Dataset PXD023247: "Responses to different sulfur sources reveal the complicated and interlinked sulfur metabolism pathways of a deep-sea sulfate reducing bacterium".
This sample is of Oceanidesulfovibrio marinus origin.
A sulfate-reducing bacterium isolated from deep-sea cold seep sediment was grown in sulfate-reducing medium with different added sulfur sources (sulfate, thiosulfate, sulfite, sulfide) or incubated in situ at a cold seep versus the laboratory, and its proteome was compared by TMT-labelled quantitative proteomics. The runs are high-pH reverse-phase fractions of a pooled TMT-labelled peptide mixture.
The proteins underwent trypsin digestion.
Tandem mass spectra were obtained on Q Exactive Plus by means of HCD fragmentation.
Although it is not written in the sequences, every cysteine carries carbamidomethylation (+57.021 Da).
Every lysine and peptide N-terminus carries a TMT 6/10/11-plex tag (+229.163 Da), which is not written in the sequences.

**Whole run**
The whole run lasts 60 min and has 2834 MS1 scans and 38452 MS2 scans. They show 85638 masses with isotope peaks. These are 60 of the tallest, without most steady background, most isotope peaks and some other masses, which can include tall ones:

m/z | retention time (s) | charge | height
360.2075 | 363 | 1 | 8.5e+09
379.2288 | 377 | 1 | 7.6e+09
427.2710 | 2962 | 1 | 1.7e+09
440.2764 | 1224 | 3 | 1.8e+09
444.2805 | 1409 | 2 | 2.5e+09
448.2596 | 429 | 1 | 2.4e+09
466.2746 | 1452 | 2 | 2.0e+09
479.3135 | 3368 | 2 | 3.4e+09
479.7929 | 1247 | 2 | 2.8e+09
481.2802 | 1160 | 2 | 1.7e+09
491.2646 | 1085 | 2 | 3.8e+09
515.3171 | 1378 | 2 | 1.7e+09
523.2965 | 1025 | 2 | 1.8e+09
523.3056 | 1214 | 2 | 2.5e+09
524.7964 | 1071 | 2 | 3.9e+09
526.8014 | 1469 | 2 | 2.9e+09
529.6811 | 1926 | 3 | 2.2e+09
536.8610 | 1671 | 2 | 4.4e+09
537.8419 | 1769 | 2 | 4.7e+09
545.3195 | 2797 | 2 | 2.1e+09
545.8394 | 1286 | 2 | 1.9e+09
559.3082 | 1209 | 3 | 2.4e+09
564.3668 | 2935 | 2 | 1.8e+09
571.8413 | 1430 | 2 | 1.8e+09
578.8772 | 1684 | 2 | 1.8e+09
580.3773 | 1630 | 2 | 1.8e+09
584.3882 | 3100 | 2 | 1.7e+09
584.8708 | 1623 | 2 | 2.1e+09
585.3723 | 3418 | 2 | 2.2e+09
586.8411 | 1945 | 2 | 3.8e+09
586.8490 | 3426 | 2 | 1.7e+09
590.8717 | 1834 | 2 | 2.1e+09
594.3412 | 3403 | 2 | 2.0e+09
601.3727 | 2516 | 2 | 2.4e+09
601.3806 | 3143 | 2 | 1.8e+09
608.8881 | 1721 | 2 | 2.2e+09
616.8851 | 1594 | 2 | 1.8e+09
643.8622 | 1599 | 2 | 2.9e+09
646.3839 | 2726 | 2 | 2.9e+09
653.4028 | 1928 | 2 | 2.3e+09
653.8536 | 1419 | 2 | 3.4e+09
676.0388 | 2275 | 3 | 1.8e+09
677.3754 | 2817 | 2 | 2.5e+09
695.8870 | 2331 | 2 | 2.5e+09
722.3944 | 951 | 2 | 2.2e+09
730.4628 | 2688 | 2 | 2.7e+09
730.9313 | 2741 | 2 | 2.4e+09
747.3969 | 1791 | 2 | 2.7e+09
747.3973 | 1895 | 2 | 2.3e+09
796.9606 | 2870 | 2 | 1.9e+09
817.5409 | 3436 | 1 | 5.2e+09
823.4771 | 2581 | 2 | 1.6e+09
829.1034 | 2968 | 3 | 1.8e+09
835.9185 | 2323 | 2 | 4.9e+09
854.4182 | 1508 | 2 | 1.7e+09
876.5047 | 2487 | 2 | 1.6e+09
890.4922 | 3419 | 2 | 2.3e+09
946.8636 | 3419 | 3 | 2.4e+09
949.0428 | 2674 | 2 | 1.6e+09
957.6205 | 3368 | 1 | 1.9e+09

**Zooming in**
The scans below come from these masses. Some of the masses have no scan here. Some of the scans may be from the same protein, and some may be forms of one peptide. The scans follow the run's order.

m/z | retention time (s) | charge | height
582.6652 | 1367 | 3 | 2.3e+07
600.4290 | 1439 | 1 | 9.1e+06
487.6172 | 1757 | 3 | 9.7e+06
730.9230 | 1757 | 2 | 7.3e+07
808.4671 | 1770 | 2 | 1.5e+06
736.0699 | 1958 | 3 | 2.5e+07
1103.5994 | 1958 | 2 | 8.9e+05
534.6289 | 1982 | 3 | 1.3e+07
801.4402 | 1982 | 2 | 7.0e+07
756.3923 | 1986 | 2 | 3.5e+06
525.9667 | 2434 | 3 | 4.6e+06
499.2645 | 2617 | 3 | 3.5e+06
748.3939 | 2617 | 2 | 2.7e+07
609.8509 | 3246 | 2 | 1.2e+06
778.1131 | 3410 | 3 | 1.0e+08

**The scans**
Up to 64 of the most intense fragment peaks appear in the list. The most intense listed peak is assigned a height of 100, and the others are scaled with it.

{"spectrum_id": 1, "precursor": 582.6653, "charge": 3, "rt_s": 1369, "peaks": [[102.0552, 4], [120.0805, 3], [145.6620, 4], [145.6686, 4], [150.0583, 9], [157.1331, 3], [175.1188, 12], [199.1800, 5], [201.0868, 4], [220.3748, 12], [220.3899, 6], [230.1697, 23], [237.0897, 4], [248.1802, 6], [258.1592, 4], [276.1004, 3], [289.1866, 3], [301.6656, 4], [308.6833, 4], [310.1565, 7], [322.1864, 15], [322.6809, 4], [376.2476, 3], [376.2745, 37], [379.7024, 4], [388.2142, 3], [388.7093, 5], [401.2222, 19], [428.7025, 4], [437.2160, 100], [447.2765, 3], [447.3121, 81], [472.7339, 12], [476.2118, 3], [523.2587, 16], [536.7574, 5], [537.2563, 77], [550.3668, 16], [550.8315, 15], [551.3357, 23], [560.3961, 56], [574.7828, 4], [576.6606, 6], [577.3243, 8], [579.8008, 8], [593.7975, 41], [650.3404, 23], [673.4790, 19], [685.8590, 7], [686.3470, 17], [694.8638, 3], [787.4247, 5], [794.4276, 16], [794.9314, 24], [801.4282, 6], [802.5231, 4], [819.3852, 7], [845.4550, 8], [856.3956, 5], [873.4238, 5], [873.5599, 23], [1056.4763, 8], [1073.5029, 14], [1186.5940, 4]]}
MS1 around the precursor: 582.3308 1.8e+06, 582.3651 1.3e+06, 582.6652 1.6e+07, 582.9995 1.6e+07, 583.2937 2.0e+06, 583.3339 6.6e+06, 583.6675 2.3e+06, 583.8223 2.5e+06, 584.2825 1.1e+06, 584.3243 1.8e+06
Leading candidate: ERENDAEILAK, probability 0.98
Protein: Sigma-54-dependent Fis family transcriptional regulator (E8L03_20155, A0ABX6NMZ3)
Identified fragments:
- y1, 376.2745
- y2, 447.3121
- y3, 560.3961
- y4, 673.4790
- y5, 802.5231
- y6, 873.5599
- b2(2+), 258.1592
- b3(2+), 322.6809
- b4(2+), 379.7024
- b5, 873.4238
- b5(2+), 437.2160
- b6(2+), 472.7339
- b7, 1073.5029
- b7(2+), 537.2563
- b8, 1186.5940
- b8(2+), 593.7975
- b9(2+), 650.3404
- b10(2+), 685.8590
- b5-17, 856.3956
- b5-17(2+), 428.7025
- b7-17, 1056.4763
- precursor-18(3+), 576.6606
- int AE, 201.0868
- imm E, 102.0552
- cleaved tag, 230.1697

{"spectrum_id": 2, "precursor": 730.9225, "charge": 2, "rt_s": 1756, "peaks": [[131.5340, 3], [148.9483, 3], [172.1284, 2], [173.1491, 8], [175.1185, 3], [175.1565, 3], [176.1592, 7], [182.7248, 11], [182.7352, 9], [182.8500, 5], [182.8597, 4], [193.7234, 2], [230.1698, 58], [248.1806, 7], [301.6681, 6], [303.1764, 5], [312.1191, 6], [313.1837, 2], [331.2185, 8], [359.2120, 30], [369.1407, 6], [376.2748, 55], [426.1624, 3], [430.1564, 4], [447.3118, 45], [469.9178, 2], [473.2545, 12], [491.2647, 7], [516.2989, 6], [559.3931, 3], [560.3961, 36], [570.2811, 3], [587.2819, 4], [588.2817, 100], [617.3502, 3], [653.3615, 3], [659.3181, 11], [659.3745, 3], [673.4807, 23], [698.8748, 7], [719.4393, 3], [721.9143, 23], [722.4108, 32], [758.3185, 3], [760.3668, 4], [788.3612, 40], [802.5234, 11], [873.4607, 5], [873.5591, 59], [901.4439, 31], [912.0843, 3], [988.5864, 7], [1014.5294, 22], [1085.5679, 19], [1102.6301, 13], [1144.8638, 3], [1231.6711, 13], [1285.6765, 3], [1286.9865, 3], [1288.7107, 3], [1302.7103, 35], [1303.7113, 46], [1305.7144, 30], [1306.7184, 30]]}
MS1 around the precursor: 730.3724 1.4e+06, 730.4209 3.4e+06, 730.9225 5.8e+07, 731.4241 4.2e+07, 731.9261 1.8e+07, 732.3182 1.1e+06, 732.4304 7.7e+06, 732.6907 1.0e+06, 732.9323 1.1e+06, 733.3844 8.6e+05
Against scan 1, the neutral mass is about 285.14 Da lighter. Shared peaks include scan 1's y1, y2, y3, y4, y5 and y6. Moved by the same mass: scan 1's b5 to 588.2817 (b3 here), b7 to 788.3612 (b5 here), b8 to 901.4439 (b6 here).
Leading candidate: ENDAEILAK, probability 0.99
Protein: Sigma-54-dependent Fis family transcriptional regulator (E8L03_20155, A0ABX6NMZ3)
Identified fragments:
- y1, 376.2748
- y2, 447.3118
- y3, 560.3961
- y4, 673.4807
- y5, 802.5234
- y6, 873.5591
- y7, 988.5864
- y8, 1102.6301
- b1, 359.2120
- b2, 473.2545
- b3, 588.2817
- b4, 659.3181
- b5, 788.3612
- b6, 901.4439
- b7, 1014.5294
- b8, 1085.5679
- a1, 331.2185
- a5, 760.3668
- precursor-18(2+), 721.9143
- precursor-17(2+), 722.4108
- int NDAE, 430.1564
- cleaved tag, 230.1698

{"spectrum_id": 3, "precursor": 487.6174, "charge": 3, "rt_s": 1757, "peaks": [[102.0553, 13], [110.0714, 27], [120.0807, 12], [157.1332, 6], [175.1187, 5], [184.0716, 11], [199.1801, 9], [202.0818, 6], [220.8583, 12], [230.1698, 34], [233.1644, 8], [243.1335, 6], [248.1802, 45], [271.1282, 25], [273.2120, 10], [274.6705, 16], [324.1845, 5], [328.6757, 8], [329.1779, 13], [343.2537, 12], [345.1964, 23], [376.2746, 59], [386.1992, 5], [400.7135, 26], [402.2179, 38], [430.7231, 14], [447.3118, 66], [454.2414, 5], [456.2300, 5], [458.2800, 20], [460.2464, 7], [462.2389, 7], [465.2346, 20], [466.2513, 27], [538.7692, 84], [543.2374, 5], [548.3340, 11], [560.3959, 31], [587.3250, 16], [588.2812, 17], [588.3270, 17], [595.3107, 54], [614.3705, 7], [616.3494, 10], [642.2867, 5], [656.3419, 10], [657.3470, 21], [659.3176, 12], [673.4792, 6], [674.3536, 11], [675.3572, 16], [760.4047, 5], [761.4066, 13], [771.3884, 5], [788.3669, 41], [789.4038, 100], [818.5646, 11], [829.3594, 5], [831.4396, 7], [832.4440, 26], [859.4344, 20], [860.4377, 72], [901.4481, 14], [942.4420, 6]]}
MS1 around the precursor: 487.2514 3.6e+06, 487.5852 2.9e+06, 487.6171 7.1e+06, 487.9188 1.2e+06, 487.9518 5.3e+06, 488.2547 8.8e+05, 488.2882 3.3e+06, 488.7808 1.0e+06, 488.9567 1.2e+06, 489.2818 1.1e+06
Same neutral mass as scan 2, in a different charge state and at about the same time. Shared peaks include scan 2's b3, b4, b5, b6, y1, y2, y3 and y4.
Leading candidate: ENDAEILAK, probability 0.99
Protein: Sigma-54-dependent Fis family transcriptional regulator (E8L03_20155, A0ABX6NMZ3)
Identified fragments:
- y1, 376.2746
- y2, 447.3118
- y3, 560.3959
- y4, 673.4792
- b3, 588.2812
- b4, 659.3176
- b5, 788.3669
- b6, 901.4481
- b2-17, 456.2300
- b4-17, 642.2867
- imm E, 102.0553
- cleaved tag, 230.1698

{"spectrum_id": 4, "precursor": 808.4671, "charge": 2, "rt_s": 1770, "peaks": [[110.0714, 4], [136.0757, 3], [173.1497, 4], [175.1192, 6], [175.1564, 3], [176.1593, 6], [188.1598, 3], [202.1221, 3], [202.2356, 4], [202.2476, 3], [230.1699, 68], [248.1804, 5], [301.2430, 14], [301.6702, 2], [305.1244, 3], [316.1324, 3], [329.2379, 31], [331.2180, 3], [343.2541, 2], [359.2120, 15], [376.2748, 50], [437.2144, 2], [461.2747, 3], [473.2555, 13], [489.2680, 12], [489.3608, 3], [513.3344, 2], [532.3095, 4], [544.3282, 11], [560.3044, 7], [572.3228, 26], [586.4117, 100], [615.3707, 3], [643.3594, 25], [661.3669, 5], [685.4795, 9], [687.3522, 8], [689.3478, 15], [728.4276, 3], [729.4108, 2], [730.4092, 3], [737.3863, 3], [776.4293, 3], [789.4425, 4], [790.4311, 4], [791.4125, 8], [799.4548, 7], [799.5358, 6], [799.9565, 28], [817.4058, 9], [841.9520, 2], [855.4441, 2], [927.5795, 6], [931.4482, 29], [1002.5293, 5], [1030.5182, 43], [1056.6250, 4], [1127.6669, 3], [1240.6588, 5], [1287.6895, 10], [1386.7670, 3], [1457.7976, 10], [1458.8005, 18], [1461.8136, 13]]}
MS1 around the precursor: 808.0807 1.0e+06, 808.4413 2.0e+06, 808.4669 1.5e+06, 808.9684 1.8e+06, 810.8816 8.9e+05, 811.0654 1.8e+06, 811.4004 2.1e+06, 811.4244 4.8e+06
Leading candidate: VCAEQNVPLK, probability 0.99
Protein: Sigma-54-dependent Fis family transcriptional regulator (E8L03_20155, A0ABX6NMZ3)
Identified fragments:
- y1, 376.2748
- y2, 489.3608
- y3, 586.4117
- y4, 685.4795
- y6, 927.5795
- y7, 1056.6250
- y8, 1127.6669
- y9, 1287.6895
- b1, 329.2379
- b2, 489.2680
- b3, 560.3044
- b4, 689.3478
- b5, 817.4058
- b6, 931.4482
- b7, 1030.5182
- b9, 1240.6588
- a1, 301.2430
- a2, 461.2747
- a3, 532.3095
- precursor-18(2+), 799.4548
- precursor-17(2+), 799.9565
- cleaved tag, 230.1699

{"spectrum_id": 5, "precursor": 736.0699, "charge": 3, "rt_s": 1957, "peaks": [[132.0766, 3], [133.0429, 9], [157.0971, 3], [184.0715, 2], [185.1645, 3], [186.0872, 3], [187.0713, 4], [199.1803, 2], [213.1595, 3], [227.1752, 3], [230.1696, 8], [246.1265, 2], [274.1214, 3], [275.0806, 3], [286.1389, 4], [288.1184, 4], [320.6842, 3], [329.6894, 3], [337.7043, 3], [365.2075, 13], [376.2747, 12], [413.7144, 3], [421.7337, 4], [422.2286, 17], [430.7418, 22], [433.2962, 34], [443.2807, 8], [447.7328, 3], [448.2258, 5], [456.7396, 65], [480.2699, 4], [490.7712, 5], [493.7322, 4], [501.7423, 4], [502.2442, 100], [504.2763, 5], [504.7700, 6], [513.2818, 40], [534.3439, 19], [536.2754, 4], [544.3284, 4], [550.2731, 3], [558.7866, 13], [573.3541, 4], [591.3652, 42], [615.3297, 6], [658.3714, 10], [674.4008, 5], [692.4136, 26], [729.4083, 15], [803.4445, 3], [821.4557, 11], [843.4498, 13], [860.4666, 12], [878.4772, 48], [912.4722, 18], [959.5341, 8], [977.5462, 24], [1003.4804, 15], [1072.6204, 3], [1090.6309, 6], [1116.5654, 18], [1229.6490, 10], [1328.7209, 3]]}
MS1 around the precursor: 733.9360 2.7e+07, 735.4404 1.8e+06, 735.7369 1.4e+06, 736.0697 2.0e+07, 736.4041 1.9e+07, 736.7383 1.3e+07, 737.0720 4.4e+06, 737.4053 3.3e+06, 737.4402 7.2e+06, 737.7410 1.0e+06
Leading candidate: AAATNANCLIVGETGTGK, probability 0.99
Protein: Sigma-54-dependent Fis family transcriptional regulator (E8L03_20155, A0ABX6NMZ3)
Identified fragments:
- y1, 376.2747
- y2, 433.2962
- y3, 534.3439
- y4, 591.3652
- y5, 692.4136
- y6, 821.4557
- y7, 878.4772
- y8, 977.5462
- y9, 1090.6309
- b3, 443.2807
- b4, 544.3284
- b5, 658.3714
- b6, 729.4083
- b7, 843.4498
- b8, 1003.4804
- b9, 1116.5654
- b10, 1229.6490
- b11, 1328.7209
- y4-18, 573.3541
- y5-18, 674.4008
- y5-18(2+), 337.7043
- y6-18, 803.4445
- y7-18, 860.4666
- y8-18, 959.5341
- y8-18(2+), 480.2699
- y9-18, 1072.6204
- int VG, 157.0971
- int IV-28, 185.1645
- int NA, 186.0872
- int GE, 187.0713
- int LI-28, 199.1803
- int IV, 213.1595
- int LI, 227.1752
- int CL-28, 246.1265
- int CL, 274.1214
- int NC, 275.0806
- int VGE, 286.1389
- int GET, 288.1184
- imm C(cam), 133.0429
- cleaved tag, 230.1696

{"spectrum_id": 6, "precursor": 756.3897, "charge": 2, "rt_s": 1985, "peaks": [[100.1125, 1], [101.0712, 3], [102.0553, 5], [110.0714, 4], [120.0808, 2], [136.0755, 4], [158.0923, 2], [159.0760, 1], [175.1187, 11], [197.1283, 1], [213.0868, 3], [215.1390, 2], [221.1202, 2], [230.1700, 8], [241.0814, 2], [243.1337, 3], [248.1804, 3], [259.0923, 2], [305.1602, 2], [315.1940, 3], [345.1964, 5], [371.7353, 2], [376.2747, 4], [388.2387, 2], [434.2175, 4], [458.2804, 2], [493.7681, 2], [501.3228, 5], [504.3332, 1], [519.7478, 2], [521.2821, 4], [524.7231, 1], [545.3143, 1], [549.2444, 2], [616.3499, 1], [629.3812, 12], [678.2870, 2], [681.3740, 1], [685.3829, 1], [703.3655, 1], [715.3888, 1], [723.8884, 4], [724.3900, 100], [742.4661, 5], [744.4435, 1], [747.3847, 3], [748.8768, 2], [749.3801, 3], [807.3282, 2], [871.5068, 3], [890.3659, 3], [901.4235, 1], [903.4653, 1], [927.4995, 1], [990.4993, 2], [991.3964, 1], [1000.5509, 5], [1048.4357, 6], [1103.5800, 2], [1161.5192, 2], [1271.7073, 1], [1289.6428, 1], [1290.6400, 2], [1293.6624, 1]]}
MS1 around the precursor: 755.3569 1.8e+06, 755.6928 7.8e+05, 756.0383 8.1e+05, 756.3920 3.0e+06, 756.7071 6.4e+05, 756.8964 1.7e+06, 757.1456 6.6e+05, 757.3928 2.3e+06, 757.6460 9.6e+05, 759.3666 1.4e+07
Leading candidate: DLSAM(ox)VEAGAFR, probability 0.90
Protein: Sigma-54-dependent Fis family transcriptional regulator (E8L03_20155, A0ABX6NMZ3)
Identified fragments:
- y1, 175.1187
- y5, 521.2821
- b1, 345.1964
- b2, 458.2804
- b3, 545.3143
- b4, 616.3499
- y1-17, 158.0923
- y2-17, 305.1602
- y9-64, 903.4653
- y10-64, 990.4993
- y11-64, 1103.5800
- b7-64, 927.4995
- precursor-64(2+), 724.3900
- precursor-18(2+), 747.3847
- imm E, 102.0553
- imm F, 120.0808
- cleaved tag, 230.1700

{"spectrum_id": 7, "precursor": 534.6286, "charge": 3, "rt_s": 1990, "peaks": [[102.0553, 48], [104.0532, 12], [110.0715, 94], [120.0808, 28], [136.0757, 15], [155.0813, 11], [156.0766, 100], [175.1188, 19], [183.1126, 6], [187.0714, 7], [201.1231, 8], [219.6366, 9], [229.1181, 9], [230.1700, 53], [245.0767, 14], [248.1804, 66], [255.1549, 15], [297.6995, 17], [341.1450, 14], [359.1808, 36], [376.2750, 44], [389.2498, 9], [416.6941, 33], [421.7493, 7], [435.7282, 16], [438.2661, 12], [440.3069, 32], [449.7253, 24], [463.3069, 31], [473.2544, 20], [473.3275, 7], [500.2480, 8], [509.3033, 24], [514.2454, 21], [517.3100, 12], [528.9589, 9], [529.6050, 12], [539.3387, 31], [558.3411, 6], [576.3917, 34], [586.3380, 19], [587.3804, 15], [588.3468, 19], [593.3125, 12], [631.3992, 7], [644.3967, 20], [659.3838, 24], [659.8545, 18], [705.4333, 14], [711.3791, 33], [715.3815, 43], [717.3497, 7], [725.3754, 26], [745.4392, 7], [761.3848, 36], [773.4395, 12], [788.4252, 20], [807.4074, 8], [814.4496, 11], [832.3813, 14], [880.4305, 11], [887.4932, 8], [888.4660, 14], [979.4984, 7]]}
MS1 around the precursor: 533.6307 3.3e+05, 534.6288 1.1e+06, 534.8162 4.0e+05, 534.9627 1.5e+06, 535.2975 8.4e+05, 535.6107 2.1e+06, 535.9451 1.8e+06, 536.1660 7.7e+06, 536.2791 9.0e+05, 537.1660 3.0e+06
Leading candidate: ENLEVEAAQTLR, probability 0.99
Protein: Sigma-54-dependent Fis family transcriptional regulator (E8L03_20155, A0ABX6NMZ3)
Identified fragments:
- y1, 175.1188
- y3, 389.2498
- y4, 517.3100
- y5, 588.3468
- y6, 659.3838
- y7, 788.4252
- y8, 887.4932
- b2, 473.2544
- b3, 586.3380
- b4, 715.3815
- b5, 814.4496
- a3, 558.3411
- imm E, 102.0553
- cleaved tag, 230.1700

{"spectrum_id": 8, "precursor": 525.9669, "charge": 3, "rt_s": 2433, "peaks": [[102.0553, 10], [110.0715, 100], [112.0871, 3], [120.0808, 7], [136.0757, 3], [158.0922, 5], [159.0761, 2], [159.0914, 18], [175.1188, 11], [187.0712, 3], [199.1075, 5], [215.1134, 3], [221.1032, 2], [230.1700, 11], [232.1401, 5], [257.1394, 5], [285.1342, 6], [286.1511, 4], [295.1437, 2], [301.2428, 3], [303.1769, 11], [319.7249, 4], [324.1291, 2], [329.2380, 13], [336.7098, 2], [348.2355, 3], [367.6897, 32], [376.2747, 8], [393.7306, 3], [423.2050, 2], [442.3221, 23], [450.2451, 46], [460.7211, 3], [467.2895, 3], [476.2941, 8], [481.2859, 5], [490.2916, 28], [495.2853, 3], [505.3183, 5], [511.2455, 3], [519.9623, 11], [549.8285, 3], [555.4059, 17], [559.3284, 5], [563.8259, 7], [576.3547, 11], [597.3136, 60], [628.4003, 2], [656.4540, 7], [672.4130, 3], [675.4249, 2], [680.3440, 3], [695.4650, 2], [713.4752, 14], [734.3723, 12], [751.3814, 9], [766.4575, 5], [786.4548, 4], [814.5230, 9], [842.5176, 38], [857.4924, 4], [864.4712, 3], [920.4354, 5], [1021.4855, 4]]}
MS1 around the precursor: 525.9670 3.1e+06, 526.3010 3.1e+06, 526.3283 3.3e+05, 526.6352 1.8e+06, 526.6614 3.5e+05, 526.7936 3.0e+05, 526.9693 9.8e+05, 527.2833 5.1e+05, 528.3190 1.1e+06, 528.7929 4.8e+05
Leading candidate: VILTGEHFFAGR, probability 0.99
Protein: M23 family metallopeptidase (DQK91_11900, A0A6P1ZF90)
Identified fragments:
- y1, 175.1188
- y2, 232.1401
- y3, 303.1769
- y4, 450.2451
- y5, 597.3136
- y6, 734.3723
- y6(2+), 367.6897
- y8, 920.4354
- y8(2+), 460.7211
- y9, 1021.4855
- y9(2+), 511.2455
- b1, 329.2380
- b2, 442.3221
- b3, 555.4059
- b4, 656.4540
- b5, 713.4752
- b6, 842.5176
- b7(2+), 490.2916
- b8(2+), 563.8259
- y1-17, 158.0922
- y2-17, 215.1134
- y3-17, 286.1511
- y7-18(2+), 423.2050
- b5-18, 695.4650
- b7-18(2+), 481.2859
- a1, 301.2428
- a6, 814.5230
- precursor-18(3+), 519.9623
- int TG, 159.0761
- int GE, 187.0712
- int HF-28, 257.1394
- int HF, 285.1342
- int FF, 295.1437
- int GEH, 324.1291
- imm E, 102.0553
- imm H, 110.0715
- imm R-17, 112.0871
- imm F, 120.0808
- cleaved tag, 230.1700

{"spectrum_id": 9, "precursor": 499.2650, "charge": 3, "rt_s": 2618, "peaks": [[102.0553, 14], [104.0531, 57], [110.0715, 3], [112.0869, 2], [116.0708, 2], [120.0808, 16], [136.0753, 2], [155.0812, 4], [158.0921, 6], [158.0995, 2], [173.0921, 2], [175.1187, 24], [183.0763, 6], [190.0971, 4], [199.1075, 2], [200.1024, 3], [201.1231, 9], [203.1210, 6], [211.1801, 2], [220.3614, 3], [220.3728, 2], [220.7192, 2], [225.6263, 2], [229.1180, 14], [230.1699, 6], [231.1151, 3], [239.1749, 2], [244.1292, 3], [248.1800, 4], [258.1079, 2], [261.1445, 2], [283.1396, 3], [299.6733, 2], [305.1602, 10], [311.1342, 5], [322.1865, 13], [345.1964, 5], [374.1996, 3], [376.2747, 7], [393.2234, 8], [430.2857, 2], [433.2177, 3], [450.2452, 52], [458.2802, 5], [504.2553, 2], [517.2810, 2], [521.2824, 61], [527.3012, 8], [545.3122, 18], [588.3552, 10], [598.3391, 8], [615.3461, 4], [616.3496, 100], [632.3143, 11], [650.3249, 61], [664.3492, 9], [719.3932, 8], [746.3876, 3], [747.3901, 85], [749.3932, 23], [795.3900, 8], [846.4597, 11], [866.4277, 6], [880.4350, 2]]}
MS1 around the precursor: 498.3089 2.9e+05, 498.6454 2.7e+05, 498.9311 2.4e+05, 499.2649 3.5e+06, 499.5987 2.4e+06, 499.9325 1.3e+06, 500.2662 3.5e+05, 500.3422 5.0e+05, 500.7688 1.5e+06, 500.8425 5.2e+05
Relative to scan 6, this peptide measures about 15.99 Da lighter. Shared peaks include scan 6's b1, b2, b3, b4, y1 and y5.
Leading candidate: DLSAMVEAGAFR, probability 0.99
Protein: Sigma-54-dependent Fis family transcriptional regulator (E8L03_20155, A0ABX6NMZ3)
Identified fragments:
- y1, 175.1187
- y2, 322.1865
- y3, 393.2234
- y4, 450.2452
- y4(2+), 225.6263
- y5, 521.2824
- y5(2+), 261.1445
- y6, 650.3249
- y7, 749.3932
- y8, 880.4350
- b1, 345.1964
- b2, 458.2802
- b3, 545.3122
- b4, 616.3496
- b5, 747.3901
- b6, 846.4597
- y1-17, 158.0921
- y2-17, 305.1602
- y4-17, 433.2177
- y5-17, 504.2553
- y6-18, 632.3143
- b3-18, 527.3012
- b4-18, 598.3391
- a2, 430.2857
- a4, 588.3552
- a5, 719.3932
- int AGA, 200.1024
- int LS, 201.1231
- int MV-28, 203.1210
- int VE, 229.1180
- int MV, 231.1151
- int EAG, 258.1079
- imm E, 102.0553
- imm M, 104.0531
- imm R-17, 112.0869
- imm F, 120.0808
- cleaved tag, 230.1699

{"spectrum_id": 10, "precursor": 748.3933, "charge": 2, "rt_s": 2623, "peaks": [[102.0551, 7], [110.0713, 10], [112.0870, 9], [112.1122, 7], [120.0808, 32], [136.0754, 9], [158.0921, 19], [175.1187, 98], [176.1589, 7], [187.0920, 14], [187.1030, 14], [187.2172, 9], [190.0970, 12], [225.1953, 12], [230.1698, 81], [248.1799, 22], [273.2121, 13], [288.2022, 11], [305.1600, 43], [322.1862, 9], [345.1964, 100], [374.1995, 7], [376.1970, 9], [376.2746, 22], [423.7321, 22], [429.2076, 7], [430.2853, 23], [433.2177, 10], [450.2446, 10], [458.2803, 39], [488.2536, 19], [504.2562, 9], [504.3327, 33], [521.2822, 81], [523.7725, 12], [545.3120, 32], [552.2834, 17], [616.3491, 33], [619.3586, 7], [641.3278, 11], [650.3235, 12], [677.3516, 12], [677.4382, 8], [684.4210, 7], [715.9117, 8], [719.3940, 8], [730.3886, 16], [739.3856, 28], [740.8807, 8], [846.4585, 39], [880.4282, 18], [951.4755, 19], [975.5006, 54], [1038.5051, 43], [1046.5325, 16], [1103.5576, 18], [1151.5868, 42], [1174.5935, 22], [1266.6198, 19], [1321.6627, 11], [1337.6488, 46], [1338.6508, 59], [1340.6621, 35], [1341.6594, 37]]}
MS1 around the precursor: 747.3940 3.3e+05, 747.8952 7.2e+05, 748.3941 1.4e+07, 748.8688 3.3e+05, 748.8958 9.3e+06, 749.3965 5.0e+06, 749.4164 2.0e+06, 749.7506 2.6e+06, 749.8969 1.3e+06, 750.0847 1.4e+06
The same neutral mass as scan 9, at another charge and at about the same time. Recurring here: scan 9's b4, b6, y1, y2, y4, y5, y6 and y8.
Leading candidate: DLSAMVEAGAFR, probability 0.99
Protein: Sigma-54-dependent Fis family transcriptional regulator (E8L03_20155, A0ABX6NMZ3)
Identified fragments:
- y1, 175.1187
- y2, 322.1862
- y4, 450.2446
- y5, 521.2822
- y6, 650.3235
- y8, 880.4282
- y9, 951.4755
- y10, 1038.5051
- y11, 1151.5868
- b1, 345.1964
- b2, 458.2803
- b3, 545.3120
- b4, 616.3491
- b6, 846.4585
- b7, 975.5006
- b8, 1046.5325
- b9, 1103.5576
- b10, 1174.5935
- b11, 1321.6627
- y1-17, 158.0921
- y2-17, 305.1600
- y3-17, 376.1970
- y4-17, 433.2177
- y5-17, 504.2562
- a2, 430.2853
- precursor-18(2+), 739.3856
- imm E, 102.0551
- imm R-17, 112.0870
- imm F, 120.0808
- cleaved tag, 230.1698

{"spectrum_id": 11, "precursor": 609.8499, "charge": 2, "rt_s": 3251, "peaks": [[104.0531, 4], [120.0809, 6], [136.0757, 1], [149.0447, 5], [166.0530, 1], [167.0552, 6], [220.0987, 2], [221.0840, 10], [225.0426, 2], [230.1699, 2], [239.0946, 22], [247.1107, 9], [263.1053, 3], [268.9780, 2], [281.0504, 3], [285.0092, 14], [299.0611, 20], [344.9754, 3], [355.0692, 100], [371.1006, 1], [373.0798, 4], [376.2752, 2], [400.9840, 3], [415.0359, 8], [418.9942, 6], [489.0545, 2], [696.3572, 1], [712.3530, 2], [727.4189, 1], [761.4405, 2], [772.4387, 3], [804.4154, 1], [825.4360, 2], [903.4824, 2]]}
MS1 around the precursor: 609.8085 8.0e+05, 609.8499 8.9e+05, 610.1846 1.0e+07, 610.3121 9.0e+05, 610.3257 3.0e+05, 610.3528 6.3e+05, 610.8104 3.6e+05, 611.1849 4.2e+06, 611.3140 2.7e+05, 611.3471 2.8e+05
Leading candidate: not identified

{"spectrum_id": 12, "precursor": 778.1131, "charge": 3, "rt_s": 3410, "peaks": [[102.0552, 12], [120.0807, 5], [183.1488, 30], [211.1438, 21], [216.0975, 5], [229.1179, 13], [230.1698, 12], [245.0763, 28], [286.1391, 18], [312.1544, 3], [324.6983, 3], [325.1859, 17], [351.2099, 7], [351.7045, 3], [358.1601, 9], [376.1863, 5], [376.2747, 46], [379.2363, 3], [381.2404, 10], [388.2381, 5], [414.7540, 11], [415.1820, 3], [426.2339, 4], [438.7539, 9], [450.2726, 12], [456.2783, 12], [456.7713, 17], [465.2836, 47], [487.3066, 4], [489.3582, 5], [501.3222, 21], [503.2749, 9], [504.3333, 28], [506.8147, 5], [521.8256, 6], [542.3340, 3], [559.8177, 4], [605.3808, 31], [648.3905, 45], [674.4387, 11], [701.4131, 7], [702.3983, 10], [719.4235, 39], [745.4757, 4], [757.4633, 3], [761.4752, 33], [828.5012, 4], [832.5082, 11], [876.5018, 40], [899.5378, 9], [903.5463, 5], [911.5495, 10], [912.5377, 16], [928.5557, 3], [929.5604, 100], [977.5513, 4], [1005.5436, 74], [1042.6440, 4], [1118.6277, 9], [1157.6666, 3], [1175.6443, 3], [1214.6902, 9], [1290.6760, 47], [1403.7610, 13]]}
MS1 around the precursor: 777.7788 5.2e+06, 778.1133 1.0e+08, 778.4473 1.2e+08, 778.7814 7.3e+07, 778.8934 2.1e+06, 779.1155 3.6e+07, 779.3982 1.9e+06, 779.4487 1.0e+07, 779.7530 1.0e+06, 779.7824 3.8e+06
Leading candidate: GTLFLDEIGDLPLNTQK, probability 0.99
Protein: Sigma-54-dependent Fis family transcriptional regulator (E8L03_20155, A0ABX6NMZ3)
Identified fragments:
- y1, 376.2747
- y2, 504.3333
- y3, 605.3808
- y4, 719.4235
- y5, 832.5082
- y6, 929.5604
- y6(2+), 465.2836
- y7, 1042.6440
- y7(2+), 521.8256
- y8, 1157.6666
- y9, 1214.6902
- b2, 388.2381
- b3, 501.3222
- b4, 648.3905
- b5, 761.4752
- b6, 876.5018
- b7, 1005.5436
- b8, 1118.6277
- b9, 1175.6443
- b10, 1290.6760
- b11, 1403.7610
- y2-17, 487.3066
- y4-18, 701.4131
- y4-17, 702.3983
- y4-18(2+), 351.2099
- y4-17(2+), 351.7045
- y6-18, 911.5495
- y6-17, 912.5377
- y6-18(2+), 456.2783
- y6-17(2+), 456.7713
- a7, 977.5513
- int LP-28, 183.1488
- int LP, 211.1438
- int NT, 216.0975
- int LD, 229.1179
- int DE, 245.0763
- int IGD, 286.1391
- int PLN, 325.1859
- int LDE, 358.1601
- int FLD, 376.1863
- int DEIG, 415.1820
- int PLNT, 426.2339
- imm E, 102.0552
- imm F, 120.0807
- cleaved tag, 230.1698

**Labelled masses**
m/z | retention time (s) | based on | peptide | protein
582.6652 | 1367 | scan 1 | ERENDAEILAK | Sigma-54-dependent Fis family transcriptional regulator (A0ABX6NMZ3)
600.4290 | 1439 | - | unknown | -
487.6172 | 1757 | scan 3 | ENDAEILAK | Sigma-54-dependent Fis family transcriptional regulator (A0ABX6NMZ3)
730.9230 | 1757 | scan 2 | ENDAEILAK | Sigma-54-dependent Fis family transcriptional regulator (A0ABX6NMZ3)
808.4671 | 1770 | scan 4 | VCAEQNVPLK | Sigma-54-dependent Fis family transcriptional regulator (A0ABX6NMZ3)
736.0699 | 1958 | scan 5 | AAATNANCLIVGETGTGK | Sigma-54-dependent Fis family transcriptional regulator (A0ABX6NMZ3)
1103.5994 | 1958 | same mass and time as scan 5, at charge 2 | AAATNANCLIVGETGTGK | Sigma-54-dependent Fis family transcriptional regulator (A0ABX6NMZ3)
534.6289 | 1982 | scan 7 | ENLEVEAAQTLR | Sigma-54-dependent Fis family transcriptional regulator (A0ABX6NMZ3)
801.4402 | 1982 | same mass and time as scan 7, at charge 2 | ENLEVEAAQTLR | Sigma-54-dependent Fis family transcriptional regulator (A0ABX6NMZ3)
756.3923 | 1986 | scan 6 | DLSAM(ox)VEAGAFR | Sigma-54-dependent Fis family transcriptional regulator (A0ABX6NMZ3)
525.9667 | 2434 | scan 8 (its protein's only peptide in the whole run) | VILTGEHFFAGR | M23 family metallopeptidase (A0A6P1ZF90) (rests on one peptide)
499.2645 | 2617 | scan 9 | DLSAMVEAGAFR | Sigma-54-dependent Fis family transcriptional regulator (A0ABX6NMZ3)
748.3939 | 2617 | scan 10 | DLSAMVEAGAFR | Sigma-54-dependent Fis family transcriptional regulator (A0ABX6NMZ3)
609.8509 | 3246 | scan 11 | unknown | -
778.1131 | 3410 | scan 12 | GTLFLDEIGDLPLNTQK | Sigma-54-dependent Fis family transcriptional regulator (A0ABX6NMZ3)

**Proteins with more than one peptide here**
- Scans 1, 2, 3, 4, 5, 6, 7, 9, 10 and 12: 7 peptides of Sigma-54-dependent Fis family transcriptional regulator (E8L03_20155, A0ABX6NMZ3). These scans cover residues 38-49, 168-185, 245-261, 294-305, 324-334 and 340-349 of its 488 residues.